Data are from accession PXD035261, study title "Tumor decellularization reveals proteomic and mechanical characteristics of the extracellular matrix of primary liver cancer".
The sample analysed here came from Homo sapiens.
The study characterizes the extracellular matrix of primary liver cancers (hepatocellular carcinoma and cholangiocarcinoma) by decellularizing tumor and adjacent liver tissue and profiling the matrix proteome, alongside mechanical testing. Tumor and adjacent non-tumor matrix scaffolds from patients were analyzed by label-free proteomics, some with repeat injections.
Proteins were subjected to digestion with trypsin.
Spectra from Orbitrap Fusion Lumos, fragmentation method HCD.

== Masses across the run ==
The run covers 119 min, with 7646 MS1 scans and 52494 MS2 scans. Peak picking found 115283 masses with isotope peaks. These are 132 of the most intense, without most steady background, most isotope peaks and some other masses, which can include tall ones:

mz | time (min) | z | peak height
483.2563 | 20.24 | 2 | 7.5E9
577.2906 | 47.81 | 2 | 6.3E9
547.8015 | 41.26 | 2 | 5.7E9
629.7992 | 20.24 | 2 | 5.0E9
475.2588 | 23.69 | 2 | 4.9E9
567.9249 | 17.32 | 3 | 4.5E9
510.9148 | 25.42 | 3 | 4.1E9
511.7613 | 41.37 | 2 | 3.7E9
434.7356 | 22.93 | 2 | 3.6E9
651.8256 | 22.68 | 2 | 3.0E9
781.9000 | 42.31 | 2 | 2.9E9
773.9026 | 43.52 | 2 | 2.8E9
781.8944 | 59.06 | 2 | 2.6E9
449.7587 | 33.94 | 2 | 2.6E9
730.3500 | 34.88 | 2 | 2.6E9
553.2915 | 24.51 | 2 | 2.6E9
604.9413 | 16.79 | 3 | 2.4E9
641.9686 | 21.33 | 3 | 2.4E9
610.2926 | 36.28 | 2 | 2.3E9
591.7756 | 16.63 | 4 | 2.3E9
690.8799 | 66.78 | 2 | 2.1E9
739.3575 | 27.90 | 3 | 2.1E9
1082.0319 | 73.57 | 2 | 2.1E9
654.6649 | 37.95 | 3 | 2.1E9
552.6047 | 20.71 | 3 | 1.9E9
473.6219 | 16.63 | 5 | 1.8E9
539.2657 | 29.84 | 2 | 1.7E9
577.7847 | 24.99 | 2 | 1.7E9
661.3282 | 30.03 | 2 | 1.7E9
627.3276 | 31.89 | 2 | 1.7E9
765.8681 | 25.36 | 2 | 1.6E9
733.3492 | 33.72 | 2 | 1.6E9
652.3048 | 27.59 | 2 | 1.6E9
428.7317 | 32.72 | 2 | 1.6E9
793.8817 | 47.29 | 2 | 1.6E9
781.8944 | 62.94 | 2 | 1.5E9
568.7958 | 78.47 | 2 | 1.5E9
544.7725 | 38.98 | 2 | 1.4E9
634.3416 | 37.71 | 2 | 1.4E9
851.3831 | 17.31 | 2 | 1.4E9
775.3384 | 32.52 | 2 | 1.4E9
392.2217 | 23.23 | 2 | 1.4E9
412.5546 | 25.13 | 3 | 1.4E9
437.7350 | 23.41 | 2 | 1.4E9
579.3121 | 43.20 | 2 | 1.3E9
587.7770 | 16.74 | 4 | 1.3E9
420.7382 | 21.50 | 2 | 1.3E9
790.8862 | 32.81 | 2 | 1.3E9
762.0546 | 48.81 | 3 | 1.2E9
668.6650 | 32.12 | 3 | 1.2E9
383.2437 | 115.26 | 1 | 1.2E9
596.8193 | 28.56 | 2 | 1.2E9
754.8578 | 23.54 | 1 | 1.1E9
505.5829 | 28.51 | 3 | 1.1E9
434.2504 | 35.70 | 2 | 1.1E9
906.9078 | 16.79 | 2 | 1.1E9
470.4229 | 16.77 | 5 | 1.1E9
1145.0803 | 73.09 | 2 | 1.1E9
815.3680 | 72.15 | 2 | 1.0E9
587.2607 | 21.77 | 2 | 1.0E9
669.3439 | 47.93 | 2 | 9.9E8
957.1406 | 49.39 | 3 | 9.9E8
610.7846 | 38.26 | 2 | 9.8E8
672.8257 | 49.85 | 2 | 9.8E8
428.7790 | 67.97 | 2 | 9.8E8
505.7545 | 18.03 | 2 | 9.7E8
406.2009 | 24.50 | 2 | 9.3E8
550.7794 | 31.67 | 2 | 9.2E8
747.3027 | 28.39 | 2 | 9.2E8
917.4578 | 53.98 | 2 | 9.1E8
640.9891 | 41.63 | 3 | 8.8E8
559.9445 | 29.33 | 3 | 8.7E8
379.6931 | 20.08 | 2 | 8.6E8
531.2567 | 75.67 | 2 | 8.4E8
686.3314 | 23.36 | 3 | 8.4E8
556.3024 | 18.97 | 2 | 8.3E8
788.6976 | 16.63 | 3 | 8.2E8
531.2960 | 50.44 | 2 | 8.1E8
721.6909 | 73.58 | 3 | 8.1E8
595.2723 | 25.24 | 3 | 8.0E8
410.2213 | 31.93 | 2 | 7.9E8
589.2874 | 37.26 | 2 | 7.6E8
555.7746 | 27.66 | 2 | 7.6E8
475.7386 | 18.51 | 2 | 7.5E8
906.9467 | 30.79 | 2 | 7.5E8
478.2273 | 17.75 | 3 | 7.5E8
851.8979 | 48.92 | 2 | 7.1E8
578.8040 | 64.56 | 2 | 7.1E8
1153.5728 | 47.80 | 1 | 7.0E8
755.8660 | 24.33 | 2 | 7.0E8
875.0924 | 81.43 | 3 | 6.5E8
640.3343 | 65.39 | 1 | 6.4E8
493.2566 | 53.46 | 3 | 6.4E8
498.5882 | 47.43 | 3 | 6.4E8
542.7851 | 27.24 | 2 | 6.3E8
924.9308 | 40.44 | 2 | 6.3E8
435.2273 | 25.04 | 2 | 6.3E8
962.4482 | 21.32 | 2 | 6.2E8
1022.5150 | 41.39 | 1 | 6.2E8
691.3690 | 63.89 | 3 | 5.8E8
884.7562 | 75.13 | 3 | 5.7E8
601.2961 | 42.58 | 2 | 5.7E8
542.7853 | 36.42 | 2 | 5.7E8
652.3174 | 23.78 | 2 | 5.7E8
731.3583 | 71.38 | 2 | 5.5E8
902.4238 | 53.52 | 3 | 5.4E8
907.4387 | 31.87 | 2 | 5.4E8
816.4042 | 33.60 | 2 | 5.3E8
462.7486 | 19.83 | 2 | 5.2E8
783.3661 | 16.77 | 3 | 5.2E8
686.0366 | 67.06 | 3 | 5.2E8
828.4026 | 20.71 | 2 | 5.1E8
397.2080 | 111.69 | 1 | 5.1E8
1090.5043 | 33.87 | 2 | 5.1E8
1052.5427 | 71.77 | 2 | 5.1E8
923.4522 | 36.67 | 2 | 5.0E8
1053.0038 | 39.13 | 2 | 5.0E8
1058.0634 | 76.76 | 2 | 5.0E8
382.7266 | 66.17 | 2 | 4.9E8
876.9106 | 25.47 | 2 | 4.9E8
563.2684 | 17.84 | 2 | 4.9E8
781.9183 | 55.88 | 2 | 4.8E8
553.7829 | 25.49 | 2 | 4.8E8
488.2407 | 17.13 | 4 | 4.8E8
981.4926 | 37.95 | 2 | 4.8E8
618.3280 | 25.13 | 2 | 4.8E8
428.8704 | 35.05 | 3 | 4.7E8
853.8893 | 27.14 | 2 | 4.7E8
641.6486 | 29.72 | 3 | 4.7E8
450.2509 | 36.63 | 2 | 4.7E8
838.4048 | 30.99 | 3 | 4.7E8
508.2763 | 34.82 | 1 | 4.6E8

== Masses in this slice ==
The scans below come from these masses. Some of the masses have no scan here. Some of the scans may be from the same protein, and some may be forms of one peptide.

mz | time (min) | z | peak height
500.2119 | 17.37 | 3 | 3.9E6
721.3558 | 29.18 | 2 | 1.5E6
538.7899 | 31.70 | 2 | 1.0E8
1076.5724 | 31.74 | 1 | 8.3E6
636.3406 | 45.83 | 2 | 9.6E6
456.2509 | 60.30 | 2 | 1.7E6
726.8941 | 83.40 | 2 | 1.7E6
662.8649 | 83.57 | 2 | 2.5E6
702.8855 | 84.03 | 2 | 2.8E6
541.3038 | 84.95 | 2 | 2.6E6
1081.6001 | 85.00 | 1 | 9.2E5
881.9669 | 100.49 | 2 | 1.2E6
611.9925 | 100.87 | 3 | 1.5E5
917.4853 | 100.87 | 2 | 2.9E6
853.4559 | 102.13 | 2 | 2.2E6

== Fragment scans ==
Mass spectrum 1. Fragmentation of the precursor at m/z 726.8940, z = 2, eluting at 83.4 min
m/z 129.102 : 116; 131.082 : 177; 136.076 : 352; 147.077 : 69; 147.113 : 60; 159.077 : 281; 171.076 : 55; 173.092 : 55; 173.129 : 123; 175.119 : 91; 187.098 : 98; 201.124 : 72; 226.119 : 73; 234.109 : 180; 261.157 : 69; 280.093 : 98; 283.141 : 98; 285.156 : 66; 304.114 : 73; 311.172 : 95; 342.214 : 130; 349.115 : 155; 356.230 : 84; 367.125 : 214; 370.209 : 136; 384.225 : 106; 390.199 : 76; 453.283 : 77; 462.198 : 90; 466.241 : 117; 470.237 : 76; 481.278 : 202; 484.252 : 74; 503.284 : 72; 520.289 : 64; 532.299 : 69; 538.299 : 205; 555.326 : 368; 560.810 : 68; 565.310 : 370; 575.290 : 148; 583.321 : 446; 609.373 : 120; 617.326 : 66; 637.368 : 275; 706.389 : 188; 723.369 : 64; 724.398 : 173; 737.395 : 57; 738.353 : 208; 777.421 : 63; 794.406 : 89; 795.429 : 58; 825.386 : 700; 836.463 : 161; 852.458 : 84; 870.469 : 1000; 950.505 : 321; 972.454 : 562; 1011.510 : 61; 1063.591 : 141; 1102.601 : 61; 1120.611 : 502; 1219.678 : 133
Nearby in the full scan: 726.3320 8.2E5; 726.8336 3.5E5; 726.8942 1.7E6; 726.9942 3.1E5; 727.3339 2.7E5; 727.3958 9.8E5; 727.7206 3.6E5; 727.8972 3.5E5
Plausible peptides: {"AGAGLGGVPGVGGLGVSAG": "99%"}
Ions assigned:
y2	147.077
y3	234.109
y5	390.199
y6	503.284
y8	617.326
y11	870.469
b5	370.209
b7	484.252
b8	583.321
b10	737.395
b11	836.463
b13	950.505
b14	1063.591
b15	1120.611
b16	1219.678
y11-H2O	852.458
b7-H2O	466.241
b8-H2O	565.310
b15-H2O	1102.601
a5	342.214
a8	555.326
internal GLGG	285.156
internal GGVP	311.172
internal PGVGGL	481.278

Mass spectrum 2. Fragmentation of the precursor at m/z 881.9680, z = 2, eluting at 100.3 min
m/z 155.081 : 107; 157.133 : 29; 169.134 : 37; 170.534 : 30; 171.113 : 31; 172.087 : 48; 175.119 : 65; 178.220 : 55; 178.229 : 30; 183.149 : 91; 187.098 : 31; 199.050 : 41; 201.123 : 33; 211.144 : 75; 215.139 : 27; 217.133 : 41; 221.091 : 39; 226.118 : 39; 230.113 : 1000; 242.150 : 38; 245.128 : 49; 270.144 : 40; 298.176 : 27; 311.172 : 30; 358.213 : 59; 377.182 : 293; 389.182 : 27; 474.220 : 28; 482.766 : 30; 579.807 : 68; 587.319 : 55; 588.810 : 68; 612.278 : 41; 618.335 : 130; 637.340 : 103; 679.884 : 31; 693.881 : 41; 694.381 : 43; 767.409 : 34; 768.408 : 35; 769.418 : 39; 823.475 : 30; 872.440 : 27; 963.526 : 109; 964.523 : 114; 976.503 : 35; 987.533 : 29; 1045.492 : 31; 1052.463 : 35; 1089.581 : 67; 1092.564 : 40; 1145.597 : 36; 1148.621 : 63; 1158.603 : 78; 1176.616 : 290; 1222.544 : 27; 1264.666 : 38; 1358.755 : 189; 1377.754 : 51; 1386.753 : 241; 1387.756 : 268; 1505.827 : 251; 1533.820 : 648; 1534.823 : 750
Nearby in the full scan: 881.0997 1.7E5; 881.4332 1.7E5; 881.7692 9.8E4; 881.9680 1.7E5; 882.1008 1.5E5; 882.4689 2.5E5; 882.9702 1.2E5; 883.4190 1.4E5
Plausible peptides: {"YGVAARPGFGLSPIFPGG": "90%"}
Ions assigned:
y3	230.113
y4	377.182
y6	587.319
y12	1145.597
b2	221.091
b6	618.335
b10	976.503
b11	1089.581
b12	1176.616
b12++	588.810
b13++	637.340
b14	1386.753
b14++	693.881
b15	1533.820
b15++	767.409
y8-H2O	769.418
b12-H2O	1158.603
b12-H2O++	579.807
a12	1148.621
a14	1358.755
a15	1505.827
internal PG	155.081
internal VA	171.113
internal PI-CO	183.149
internal LS	201.123
internal PI	211.144
internal FP-CO	217.133
internal VAA	242.150
internal FP	245.128
internal LSP	298.176
internal PIF	358.213
b14++ isotope	694.381
b14 isotope	1387.756
b15 isotope	1534.823

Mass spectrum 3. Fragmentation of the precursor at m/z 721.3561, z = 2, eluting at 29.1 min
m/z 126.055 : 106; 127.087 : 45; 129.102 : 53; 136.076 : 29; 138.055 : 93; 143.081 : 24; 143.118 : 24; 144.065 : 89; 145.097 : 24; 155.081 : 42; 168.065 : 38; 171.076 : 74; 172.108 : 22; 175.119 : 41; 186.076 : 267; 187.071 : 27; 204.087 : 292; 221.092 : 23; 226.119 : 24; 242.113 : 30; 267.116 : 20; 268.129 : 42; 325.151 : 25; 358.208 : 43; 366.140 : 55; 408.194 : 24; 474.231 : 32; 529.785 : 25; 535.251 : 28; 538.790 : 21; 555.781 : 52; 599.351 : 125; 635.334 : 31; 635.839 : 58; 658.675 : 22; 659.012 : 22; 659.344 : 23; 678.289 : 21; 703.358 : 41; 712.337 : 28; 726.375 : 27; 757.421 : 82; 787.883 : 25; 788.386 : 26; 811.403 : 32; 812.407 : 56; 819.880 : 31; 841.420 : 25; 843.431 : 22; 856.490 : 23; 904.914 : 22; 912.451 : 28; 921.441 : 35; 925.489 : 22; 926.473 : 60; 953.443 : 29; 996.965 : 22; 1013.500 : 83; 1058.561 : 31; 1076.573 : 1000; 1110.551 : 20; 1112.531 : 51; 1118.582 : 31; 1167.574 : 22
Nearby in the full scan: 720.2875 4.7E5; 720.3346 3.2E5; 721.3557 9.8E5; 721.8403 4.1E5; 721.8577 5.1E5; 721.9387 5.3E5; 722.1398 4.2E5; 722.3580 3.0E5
Plausible peptides: unknown

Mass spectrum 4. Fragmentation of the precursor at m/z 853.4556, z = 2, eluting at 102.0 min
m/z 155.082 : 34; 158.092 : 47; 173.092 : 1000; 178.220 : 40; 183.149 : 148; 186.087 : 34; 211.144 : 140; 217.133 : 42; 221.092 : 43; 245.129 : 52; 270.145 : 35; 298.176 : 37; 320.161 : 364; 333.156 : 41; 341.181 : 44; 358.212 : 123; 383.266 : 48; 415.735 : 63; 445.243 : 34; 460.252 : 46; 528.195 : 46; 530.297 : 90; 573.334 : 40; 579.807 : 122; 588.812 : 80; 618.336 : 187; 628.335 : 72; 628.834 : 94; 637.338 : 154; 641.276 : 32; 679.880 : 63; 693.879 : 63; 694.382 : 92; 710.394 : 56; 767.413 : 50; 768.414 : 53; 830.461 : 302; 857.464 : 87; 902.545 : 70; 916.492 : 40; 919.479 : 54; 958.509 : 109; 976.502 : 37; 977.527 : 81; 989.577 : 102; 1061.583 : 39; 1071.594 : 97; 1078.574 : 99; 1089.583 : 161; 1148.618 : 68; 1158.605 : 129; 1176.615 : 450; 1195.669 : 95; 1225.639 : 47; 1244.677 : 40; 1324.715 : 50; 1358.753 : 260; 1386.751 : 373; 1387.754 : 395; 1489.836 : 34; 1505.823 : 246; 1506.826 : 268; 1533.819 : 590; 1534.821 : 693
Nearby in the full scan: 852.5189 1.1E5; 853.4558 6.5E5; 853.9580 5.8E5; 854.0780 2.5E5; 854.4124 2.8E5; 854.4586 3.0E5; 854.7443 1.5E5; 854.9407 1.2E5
Against scan 2, this peptide measures about 57.02 Da lighter. Recurring here: scan 2's b11, b12, b12++, b13++, b14, b14++, b15 and b15++. Moved by the same mass: that scan's y3 to 173.092 (y2 here), y6 to 530.297 (y5 here).
Plausible peptides: {"YGVAARPGFGLSPIFPG": "99%"}
Ions assigned:
y2	173.092
y5	530.297
y12	1244.677
b2	221.092
b3	320.161
b6	618.336
b9	919.479
b10	976.502
b11	1089.583
b12	1176.615
b12++	588.812
b13++	637.338
b14	1386.751
b14++	693.879
b15	1533.819
b15++	767.413
y2-H2O	155.082
y9-H2O	916.492
b12-H2O	1158.605
b12-H2O++	579.807
b13-H2O++	628.335
a11	1061.583
a12	1148.618
a14	1358.753
a15	1505.823
internal PI-CO	183.149
internal PI	211.144
internal FP-CO	217.133
internal FP	245.129
internal LSP	298.176
internal PIF	358.212
internal SPIF	445.243
b13-H2O++ isotope	628.834
b14++ isotope	694.382
b14 isotope	1387.754
a15 isotope	1506.826
b15 isotope	1534.821

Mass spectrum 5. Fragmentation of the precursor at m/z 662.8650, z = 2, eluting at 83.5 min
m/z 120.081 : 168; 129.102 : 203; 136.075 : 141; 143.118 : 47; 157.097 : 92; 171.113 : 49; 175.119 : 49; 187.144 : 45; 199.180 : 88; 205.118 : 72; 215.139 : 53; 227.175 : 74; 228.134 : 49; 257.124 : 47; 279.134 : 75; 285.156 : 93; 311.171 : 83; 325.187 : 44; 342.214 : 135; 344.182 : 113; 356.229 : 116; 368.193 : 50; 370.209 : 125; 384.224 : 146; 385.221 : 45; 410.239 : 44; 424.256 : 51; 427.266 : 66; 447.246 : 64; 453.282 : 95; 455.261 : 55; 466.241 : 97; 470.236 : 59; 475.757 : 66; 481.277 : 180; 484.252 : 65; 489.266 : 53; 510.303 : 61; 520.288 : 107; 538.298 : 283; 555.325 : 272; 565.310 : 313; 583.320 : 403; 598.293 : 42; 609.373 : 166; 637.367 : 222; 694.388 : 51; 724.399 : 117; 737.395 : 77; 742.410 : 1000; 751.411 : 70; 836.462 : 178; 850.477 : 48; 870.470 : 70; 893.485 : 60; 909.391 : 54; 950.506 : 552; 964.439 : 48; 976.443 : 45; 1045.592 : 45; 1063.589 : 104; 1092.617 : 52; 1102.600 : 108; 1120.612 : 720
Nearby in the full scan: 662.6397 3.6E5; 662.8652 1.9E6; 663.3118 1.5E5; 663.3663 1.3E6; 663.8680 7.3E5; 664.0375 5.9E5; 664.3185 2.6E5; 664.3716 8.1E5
Against scan 1, this peptide measures about 128.06 Da lighter. The peaks in common include that scan's b5, b7, b8, b10, b11, b13, b14 and b15. Moved by the same mass: that scan's y8 to 489.266 (y6 here), y11 to 742.410 (y9 here).
Plausible peptides: {"AGAGLGGVPGVGGLGVS": "99%"}
Ions assigned:
y2	205.118
y6	489.266
y9	742.410
b4	257.124
b5	370.209
b7	484.252
b8	583.320
b10	737.395
b11	836.462
b12	893.485
b13	950.506
b14	1063.589
b15	1120.612
y9-H2O	724.399
b7-H2O	466.241
b8-H2O	565.310
b15-H2O	1102.600
a5	342.214
a8	555.325
a15	1092.617
internal GV-CO	129.102
internal GL-CO	143.118
internal GV	157.097
internal GL	171.113
internal GLG	228.134
internal GLGG	285.156
internal GGVP	311.171
internal PGVGG	368.193
internal PGVGGL	481.277

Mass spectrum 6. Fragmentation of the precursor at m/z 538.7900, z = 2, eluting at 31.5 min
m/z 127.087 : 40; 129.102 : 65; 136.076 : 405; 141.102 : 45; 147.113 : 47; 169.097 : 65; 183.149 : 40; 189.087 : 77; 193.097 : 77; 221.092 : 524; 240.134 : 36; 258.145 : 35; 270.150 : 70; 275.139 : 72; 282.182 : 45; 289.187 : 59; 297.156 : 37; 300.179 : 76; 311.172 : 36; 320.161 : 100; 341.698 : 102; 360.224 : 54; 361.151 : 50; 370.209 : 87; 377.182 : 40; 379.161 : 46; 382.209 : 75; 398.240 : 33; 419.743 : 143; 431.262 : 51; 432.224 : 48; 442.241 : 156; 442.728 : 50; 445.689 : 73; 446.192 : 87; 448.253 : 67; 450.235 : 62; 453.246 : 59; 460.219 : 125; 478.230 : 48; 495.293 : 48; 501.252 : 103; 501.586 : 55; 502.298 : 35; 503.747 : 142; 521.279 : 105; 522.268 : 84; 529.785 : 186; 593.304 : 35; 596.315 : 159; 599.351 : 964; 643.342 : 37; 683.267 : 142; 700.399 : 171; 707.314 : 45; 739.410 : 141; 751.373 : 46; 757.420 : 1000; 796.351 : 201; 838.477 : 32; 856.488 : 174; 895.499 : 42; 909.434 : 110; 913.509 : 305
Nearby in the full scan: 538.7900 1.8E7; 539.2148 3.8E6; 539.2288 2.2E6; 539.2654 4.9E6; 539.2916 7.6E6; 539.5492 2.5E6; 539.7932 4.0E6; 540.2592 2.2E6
Plausible peptides: {"YGVGTPAAAAAK": "99%"}
Ions assigned:
y1	147.113
y3	289.187
y4	360.224
y5	431.262
y6	502.298
y7	599.351
y7++	300.179
y8	700.399
y9	757.420
y10	856.488
y11	913.509
b2	221.092
b3	320.161
b4	377.182
b5	478.230
y1-H2O	129.102
y8-H2O++	341.698
y9-H2O	739.410
y9-H2O++	370.209
y10-H2O	838.477
y10-H2O++	419.743
y11-H2O	895.499
y11-H2O++	448.253
b5-H2O	460.219
a2	193.097
a5	450.235
precursor-H2O++	529.785
internal PAA	240.134
internal VGT	258.145
internal PAAA	311.172
internal PAAAA	382.209
internal PAAAAA	453.246
imm Y	136.076
Likely also present: APILSDSSC[Carbamidomethyl]K [z=2] - b2 169.097, b3 282.182, y6 683.267, y7 796.351, y8 909.434

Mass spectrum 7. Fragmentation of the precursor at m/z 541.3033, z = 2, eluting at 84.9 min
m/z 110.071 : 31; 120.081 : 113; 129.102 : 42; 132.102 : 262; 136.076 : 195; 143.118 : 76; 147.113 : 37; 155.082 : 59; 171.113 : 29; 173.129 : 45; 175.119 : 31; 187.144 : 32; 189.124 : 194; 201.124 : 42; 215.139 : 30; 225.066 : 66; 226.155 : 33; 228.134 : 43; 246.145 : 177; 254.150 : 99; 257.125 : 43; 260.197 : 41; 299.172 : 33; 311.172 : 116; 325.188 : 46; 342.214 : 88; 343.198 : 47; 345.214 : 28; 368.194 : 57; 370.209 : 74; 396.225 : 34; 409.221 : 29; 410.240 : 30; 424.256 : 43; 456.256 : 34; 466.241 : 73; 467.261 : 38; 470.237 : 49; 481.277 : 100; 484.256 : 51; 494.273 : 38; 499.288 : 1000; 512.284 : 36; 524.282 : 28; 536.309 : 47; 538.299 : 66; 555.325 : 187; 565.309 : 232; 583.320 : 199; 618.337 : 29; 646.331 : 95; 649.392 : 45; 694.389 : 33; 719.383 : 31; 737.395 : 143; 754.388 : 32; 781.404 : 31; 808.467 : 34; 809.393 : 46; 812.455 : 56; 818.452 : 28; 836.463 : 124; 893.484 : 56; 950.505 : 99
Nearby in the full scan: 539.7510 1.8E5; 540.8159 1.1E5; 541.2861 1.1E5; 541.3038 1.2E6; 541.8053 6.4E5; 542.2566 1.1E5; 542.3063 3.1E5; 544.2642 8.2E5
Against scan 5, this peptide measures about 243.12 Da lighter. Shared peaks include scan 5's b4, b5, b7, b8, b10, b11, b12 and b13. Shifted by that mass: scan 5's y6 to 246.145 (y3 here), y9 to 499.288 (y6 here).
Plausible peptides: {"AGAGLGGVPGVGGL": "99%"}
Ions assigned:
y1	132.102
y2	189.124
y3	246.145
y4	345.214
y6	499.288
b4	257.125
b5	370.209
b7	484.256
b8	583.320
b10	737.395
b11	836.463
b12	893.484
b13	950.505
y2-H2O	171.113
y3-H2O	228.134
b6-H2O	409.221
b7-H2O	466.241
b8-H2O	565.309
b10-H2O	719.383
b11-H2O	818.452
a5	342.214
a7	456.256
a8	555.325
a11	808.467
internal PG	155.082
internal GVP	254.150
internal GAGL	299.172
internal GGVP	311.172
internal PGVGG	368.194

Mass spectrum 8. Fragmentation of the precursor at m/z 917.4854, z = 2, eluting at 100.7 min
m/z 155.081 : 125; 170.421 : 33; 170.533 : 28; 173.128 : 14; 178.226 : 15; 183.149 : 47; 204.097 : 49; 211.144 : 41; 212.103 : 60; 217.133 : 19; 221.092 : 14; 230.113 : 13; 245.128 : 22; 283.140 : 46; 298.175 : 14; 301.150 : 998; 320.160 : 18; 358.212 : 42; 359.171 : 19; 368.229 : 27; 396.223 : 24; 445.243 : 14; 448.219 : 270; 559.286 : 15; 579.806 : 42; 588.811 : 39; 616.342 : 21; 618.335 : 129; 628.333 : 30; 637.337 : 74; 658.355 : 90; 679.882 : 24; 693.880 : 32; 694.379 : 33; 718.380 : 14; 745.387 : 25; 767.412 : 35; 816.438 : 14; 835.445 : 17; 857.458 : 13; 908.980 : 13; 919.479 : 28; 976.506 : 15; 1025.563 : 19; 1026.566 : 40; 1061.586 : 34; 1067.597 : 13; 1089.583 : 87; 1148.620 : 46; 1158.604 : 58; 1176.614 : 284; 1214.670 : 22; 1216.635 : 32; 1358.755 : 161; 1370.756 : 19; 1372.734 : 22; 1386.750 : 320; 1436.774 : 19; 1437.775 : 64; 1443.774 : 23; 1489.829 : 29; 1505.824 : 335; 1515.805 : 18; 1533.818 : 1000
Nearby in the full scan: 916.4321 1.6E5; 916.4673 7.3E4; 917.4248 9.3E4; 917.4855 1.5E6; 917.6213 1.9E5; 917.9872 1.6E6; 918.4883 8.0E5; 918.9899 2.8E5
Relative to scan 2, the neutral mass is about 71.03 Da heavier. The peaks in common include scan 2's b11, b12, b12++, b13++, b14, b14++, b15 and b15++. Shifted by that mass: scan 2's y3 to 301.150 (y4 here), y4 to 448.219 (y5 here), y6 to 658.355 (y7 here), y12 to 1216.635 (y13 here).
Plausible peptides: {"YGVAARPGFGLSPIFPGGA": "99%"}
Ions assigned:
y3	204.097
y4	301.150
y5	448.219
y7	658.355
y8	745.387
y13	1216.635
y14	1372.734
y15	1443.774
b2	221.092
b3	320.160
b6	618.335
b9	919.479
b10	976.506
b11	1089.583
b12	1176.614
b12++	588.811
b13++	637.337
b14	1386.750
b14++	693.880
b15	1533.818
b15++	767.412
y4-H2O	283.140
b12-H2O	1158.604
b12-H2O++	579.806
b13-H2O++	628.333
b15-H2O	1515.805
b17-H2O++	835.445
a11	1061.586
a12	1148.620
a14	1358.755
a15	1505.824
precursor-NH3++	908.980
internal PG	155.081
internal PI-CO	183.149
internal PI	211.144
internal PGG	212.103
internal FP-CO	217.133
internal FP	245.128
internal LSP	298.175
internal PIF	358.212
internal PGFG	359.171
internal SPIF	445.243
internal PGFGLS	559.286
b14++ isotope	694.379

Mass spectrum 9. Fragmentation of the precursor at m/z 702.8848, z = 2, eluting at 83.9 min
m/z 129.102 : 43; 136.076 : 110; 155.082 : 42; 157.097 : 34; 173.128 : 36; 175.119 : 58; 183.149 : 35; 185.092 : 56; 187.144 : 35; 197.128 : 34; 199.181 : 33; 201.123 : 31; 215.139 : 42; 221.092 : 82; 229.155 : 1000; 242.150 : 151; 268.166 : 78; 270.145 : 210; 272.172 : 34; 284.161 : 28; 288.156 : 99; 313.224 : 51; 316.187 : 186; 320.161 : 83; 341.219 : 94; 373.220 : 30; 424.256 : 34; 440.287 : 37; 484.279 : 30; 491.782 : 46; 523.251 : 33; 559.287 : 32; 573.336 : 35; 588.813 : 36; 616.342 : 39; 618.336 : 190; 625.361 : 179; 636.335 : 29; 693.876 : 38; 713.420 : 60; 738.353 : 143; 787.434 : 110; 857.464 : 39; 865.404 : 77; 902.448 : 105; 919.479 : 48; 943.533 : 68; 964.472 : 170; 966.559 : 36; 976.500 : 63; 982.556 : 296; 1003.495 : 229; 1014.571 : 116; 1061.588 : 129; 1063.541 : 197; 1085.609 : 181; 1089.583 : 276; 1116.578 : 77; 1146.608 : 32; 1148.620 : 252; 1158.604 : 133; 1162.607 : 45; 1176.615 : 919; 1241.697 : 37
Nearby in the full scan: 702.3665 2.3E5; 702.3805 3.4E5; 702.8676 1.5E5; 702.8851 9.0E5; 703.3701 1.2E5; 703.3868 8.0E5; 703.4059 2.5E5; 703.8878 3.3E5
Against scan 4, the neutral mass is about 301.14 Da lighter. The peaks in common include that scan's b2, b3, b6, b9, b10, b11, b12 and b12++. Shifted by that mass: that scan's y5 to 229.155 (y2 here), y12 to 943.533 (y9 here).
Plausible peptides: {"YGVAARPGFGLSPI": "99%"}
Ions assigned:
y2	229.155
y3	316.187
y8	787.434
y9	943.533
y10	1014.571
y11	1085.609
y13	1241.697
b2	221.092
b3	320.161
b6	618.336
b9	919.479
b10	976.500
b11	1089.583
b12	1176.615
b12++	588.813
b9-NH3	902.448
b12-H2O	1158.604
a11	1061.588
a12	1148.620
precursor-H2O++	693.876
internal GV-CO	129.102
internal PG	155.082
internal GV	157.097
internal LS-CO	173.128
internal SP	185.092
internal LS	201.123
internal VAA	242.150
internal PGFGLS	559.287
imm Y	136.076

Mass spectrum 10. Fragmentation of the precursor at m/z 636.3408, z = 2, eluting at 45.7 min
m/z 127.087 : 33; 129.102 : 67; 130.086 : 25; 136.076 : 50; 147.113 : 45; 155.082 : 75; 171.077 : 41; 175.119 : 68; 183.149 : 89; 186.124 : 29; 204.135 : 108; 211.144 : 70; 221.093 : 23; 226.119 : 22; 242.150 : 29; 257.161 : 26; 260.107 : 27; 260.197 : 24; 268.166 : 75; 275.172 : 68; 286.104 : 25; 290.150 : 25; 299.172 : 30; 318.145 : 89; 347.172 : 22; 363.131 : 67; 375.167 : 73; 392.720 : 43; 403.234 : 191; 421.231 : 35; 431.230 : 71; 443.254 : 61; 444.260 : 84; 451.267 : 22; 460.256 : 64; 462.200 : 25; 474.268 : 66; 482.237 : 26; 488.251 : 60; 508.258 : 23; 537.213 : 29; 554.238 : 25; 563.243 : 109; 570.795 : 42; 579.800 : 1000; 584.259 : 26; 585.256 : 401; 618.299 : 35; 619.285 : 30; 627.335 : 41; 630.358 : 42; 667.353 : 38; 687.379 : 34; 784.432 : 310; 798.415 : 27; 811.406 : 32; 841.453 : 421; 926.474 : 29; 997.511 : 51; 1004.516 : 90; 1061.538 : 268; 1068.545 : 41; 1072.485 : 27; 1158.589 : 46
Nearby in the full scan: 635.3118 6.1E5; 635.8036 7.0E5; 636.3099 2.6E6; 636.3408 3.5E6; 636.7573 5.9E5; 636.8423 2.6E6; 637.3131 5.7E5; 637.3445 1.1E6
Plausible peptides: {"LPGYGPGGVAGAAGK": "99%"}
Ions assigned:
y1	147.113
y2	204.135
y3	275.172
y5	403.234
y6	474.268
y8	630.358
y9	687.379
y10	784.432
y10++	392.720
y11	841.453
y11++	421.231
y12	1004.516
y13	1061.538
y14	1158.589
y14++	579.800
b2	211.144
b3	268.166
b4	431.230
b5	488.251
b9	798.415
b11	926.474
b12	997.511
b13	1068.545
y1-H2O	129.102
y1-NH3	130.086
y2-H2O	186.124
y3-H2O	257.161
a2	183.149
a5	460.256
precursor-H2O++	627.335
internal PG-CO	127.087
internal PG	155.082
internal GY	221.093
internal VAGA	299.172
internal PGY	318.145
internal PGYG	375.167
imm Y	136.076

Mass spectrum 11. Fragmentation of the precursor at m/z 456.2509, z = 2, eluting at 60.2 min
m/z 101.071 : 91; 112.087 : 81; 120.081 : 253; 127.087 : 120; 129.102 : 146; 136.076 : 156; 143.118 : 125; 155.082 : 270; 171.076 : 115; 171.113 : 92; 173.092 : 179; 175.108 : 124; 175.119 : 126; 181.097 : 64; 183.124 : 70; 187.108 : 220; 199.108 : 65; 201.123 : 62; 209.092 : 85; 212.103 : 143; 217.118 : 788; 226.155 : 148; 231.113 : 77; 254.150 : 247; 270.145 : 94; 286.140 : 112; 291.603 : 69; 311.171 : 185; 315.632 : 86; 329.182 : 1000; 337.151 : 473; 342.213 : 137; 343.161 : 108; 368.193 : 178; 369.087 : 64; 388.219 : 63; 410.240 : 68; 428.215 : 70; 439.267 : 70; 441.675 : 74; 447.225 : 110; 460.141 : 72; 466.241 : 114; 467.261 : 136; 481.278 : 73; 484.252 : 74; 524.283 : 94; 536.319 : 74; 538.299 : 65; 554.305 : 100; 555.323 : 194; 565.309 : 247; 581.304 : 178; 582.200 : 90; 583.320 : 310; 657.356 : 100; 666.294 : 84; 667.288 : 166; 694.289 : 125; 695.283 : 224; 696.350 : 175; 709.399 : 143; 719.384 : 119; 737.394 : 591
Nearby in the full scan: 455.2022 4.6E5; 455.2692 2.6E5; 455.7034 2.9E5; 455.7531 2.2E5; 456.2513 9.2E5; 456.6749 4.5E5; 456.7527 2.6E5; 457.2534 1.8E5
Compared with scan 7, this peptide measures about 170.10 Da lighter. Shared peaks include scan 7's b7, b8 and b10. Shifted by that mass: that scan's y4 to 175.108 (y2 here), y6 to 329.182 (y4 here).
Plausible peptides: {"AGAGLGGVPGVG": "70%", "none of these": "30%"}
Ions assigned:
y2	175.108
y4	329.182
b7	484.252
b8	583.320
b10	737.394
y4-H2O	311.171
b7-H2O	466.241
b8-H2O	565.309
b10-H2O	719.384
a2	101.071
a8	555.323
a10	709.399
internal GVP	254.150

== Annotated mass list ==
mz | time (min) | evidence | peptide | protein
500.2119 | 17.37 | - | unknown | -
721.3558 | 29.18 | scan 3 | unknown | -
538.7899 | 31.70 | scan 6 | YGVGTPAAAAAK | a variant or close relative of ELN
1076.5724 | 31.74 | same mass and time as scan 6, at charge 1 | YGVGTPAAAAAK | a variant or close relative of ELN
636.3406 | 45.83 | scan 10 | LPGYGPGGVAGAAGK | a variant or close relative of ELN
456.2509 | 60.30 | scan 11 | AGAGLGGVPGVG (uncertain) | ELN, if the peptide is right
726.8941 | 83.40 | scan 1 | AGAGLGGVPGVGGLGVSAG | ELN
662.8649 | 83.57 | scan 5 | AGAGLGGVPGVGGLGVS | ELN
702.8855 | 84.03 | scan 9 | YGVAARPGFGLSPI | a variant or close relative of ELN
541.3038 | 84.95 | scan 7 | AGAGLGGVPGVGGL | ELN
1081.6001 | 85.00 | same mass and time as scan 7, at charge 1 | AGAGLGGVPGVGGL | ELN
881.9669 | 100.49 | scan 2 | YGVAARPGFGLSPIFPGG | a variant or close relative of ELN
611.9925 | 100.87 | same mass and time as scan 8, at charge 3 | YGVAARPGFGLSPIFPGGA | a variant or close relative of ELN
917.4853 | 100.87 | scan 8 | YGVAARPGFGLSPIFPGGA | a variant or close relative of ELN
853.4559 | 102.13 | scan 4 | YGVAARPGFGLSPIFPG | a variant or close relative of ELN

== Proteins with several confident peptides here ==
- Scans 1, 2, 4, 5, 6, 7, 8, 9 and 10: 9 peptides of Elastin (ELN, P15502) or of its close relatives. Scan 11 may belong here too.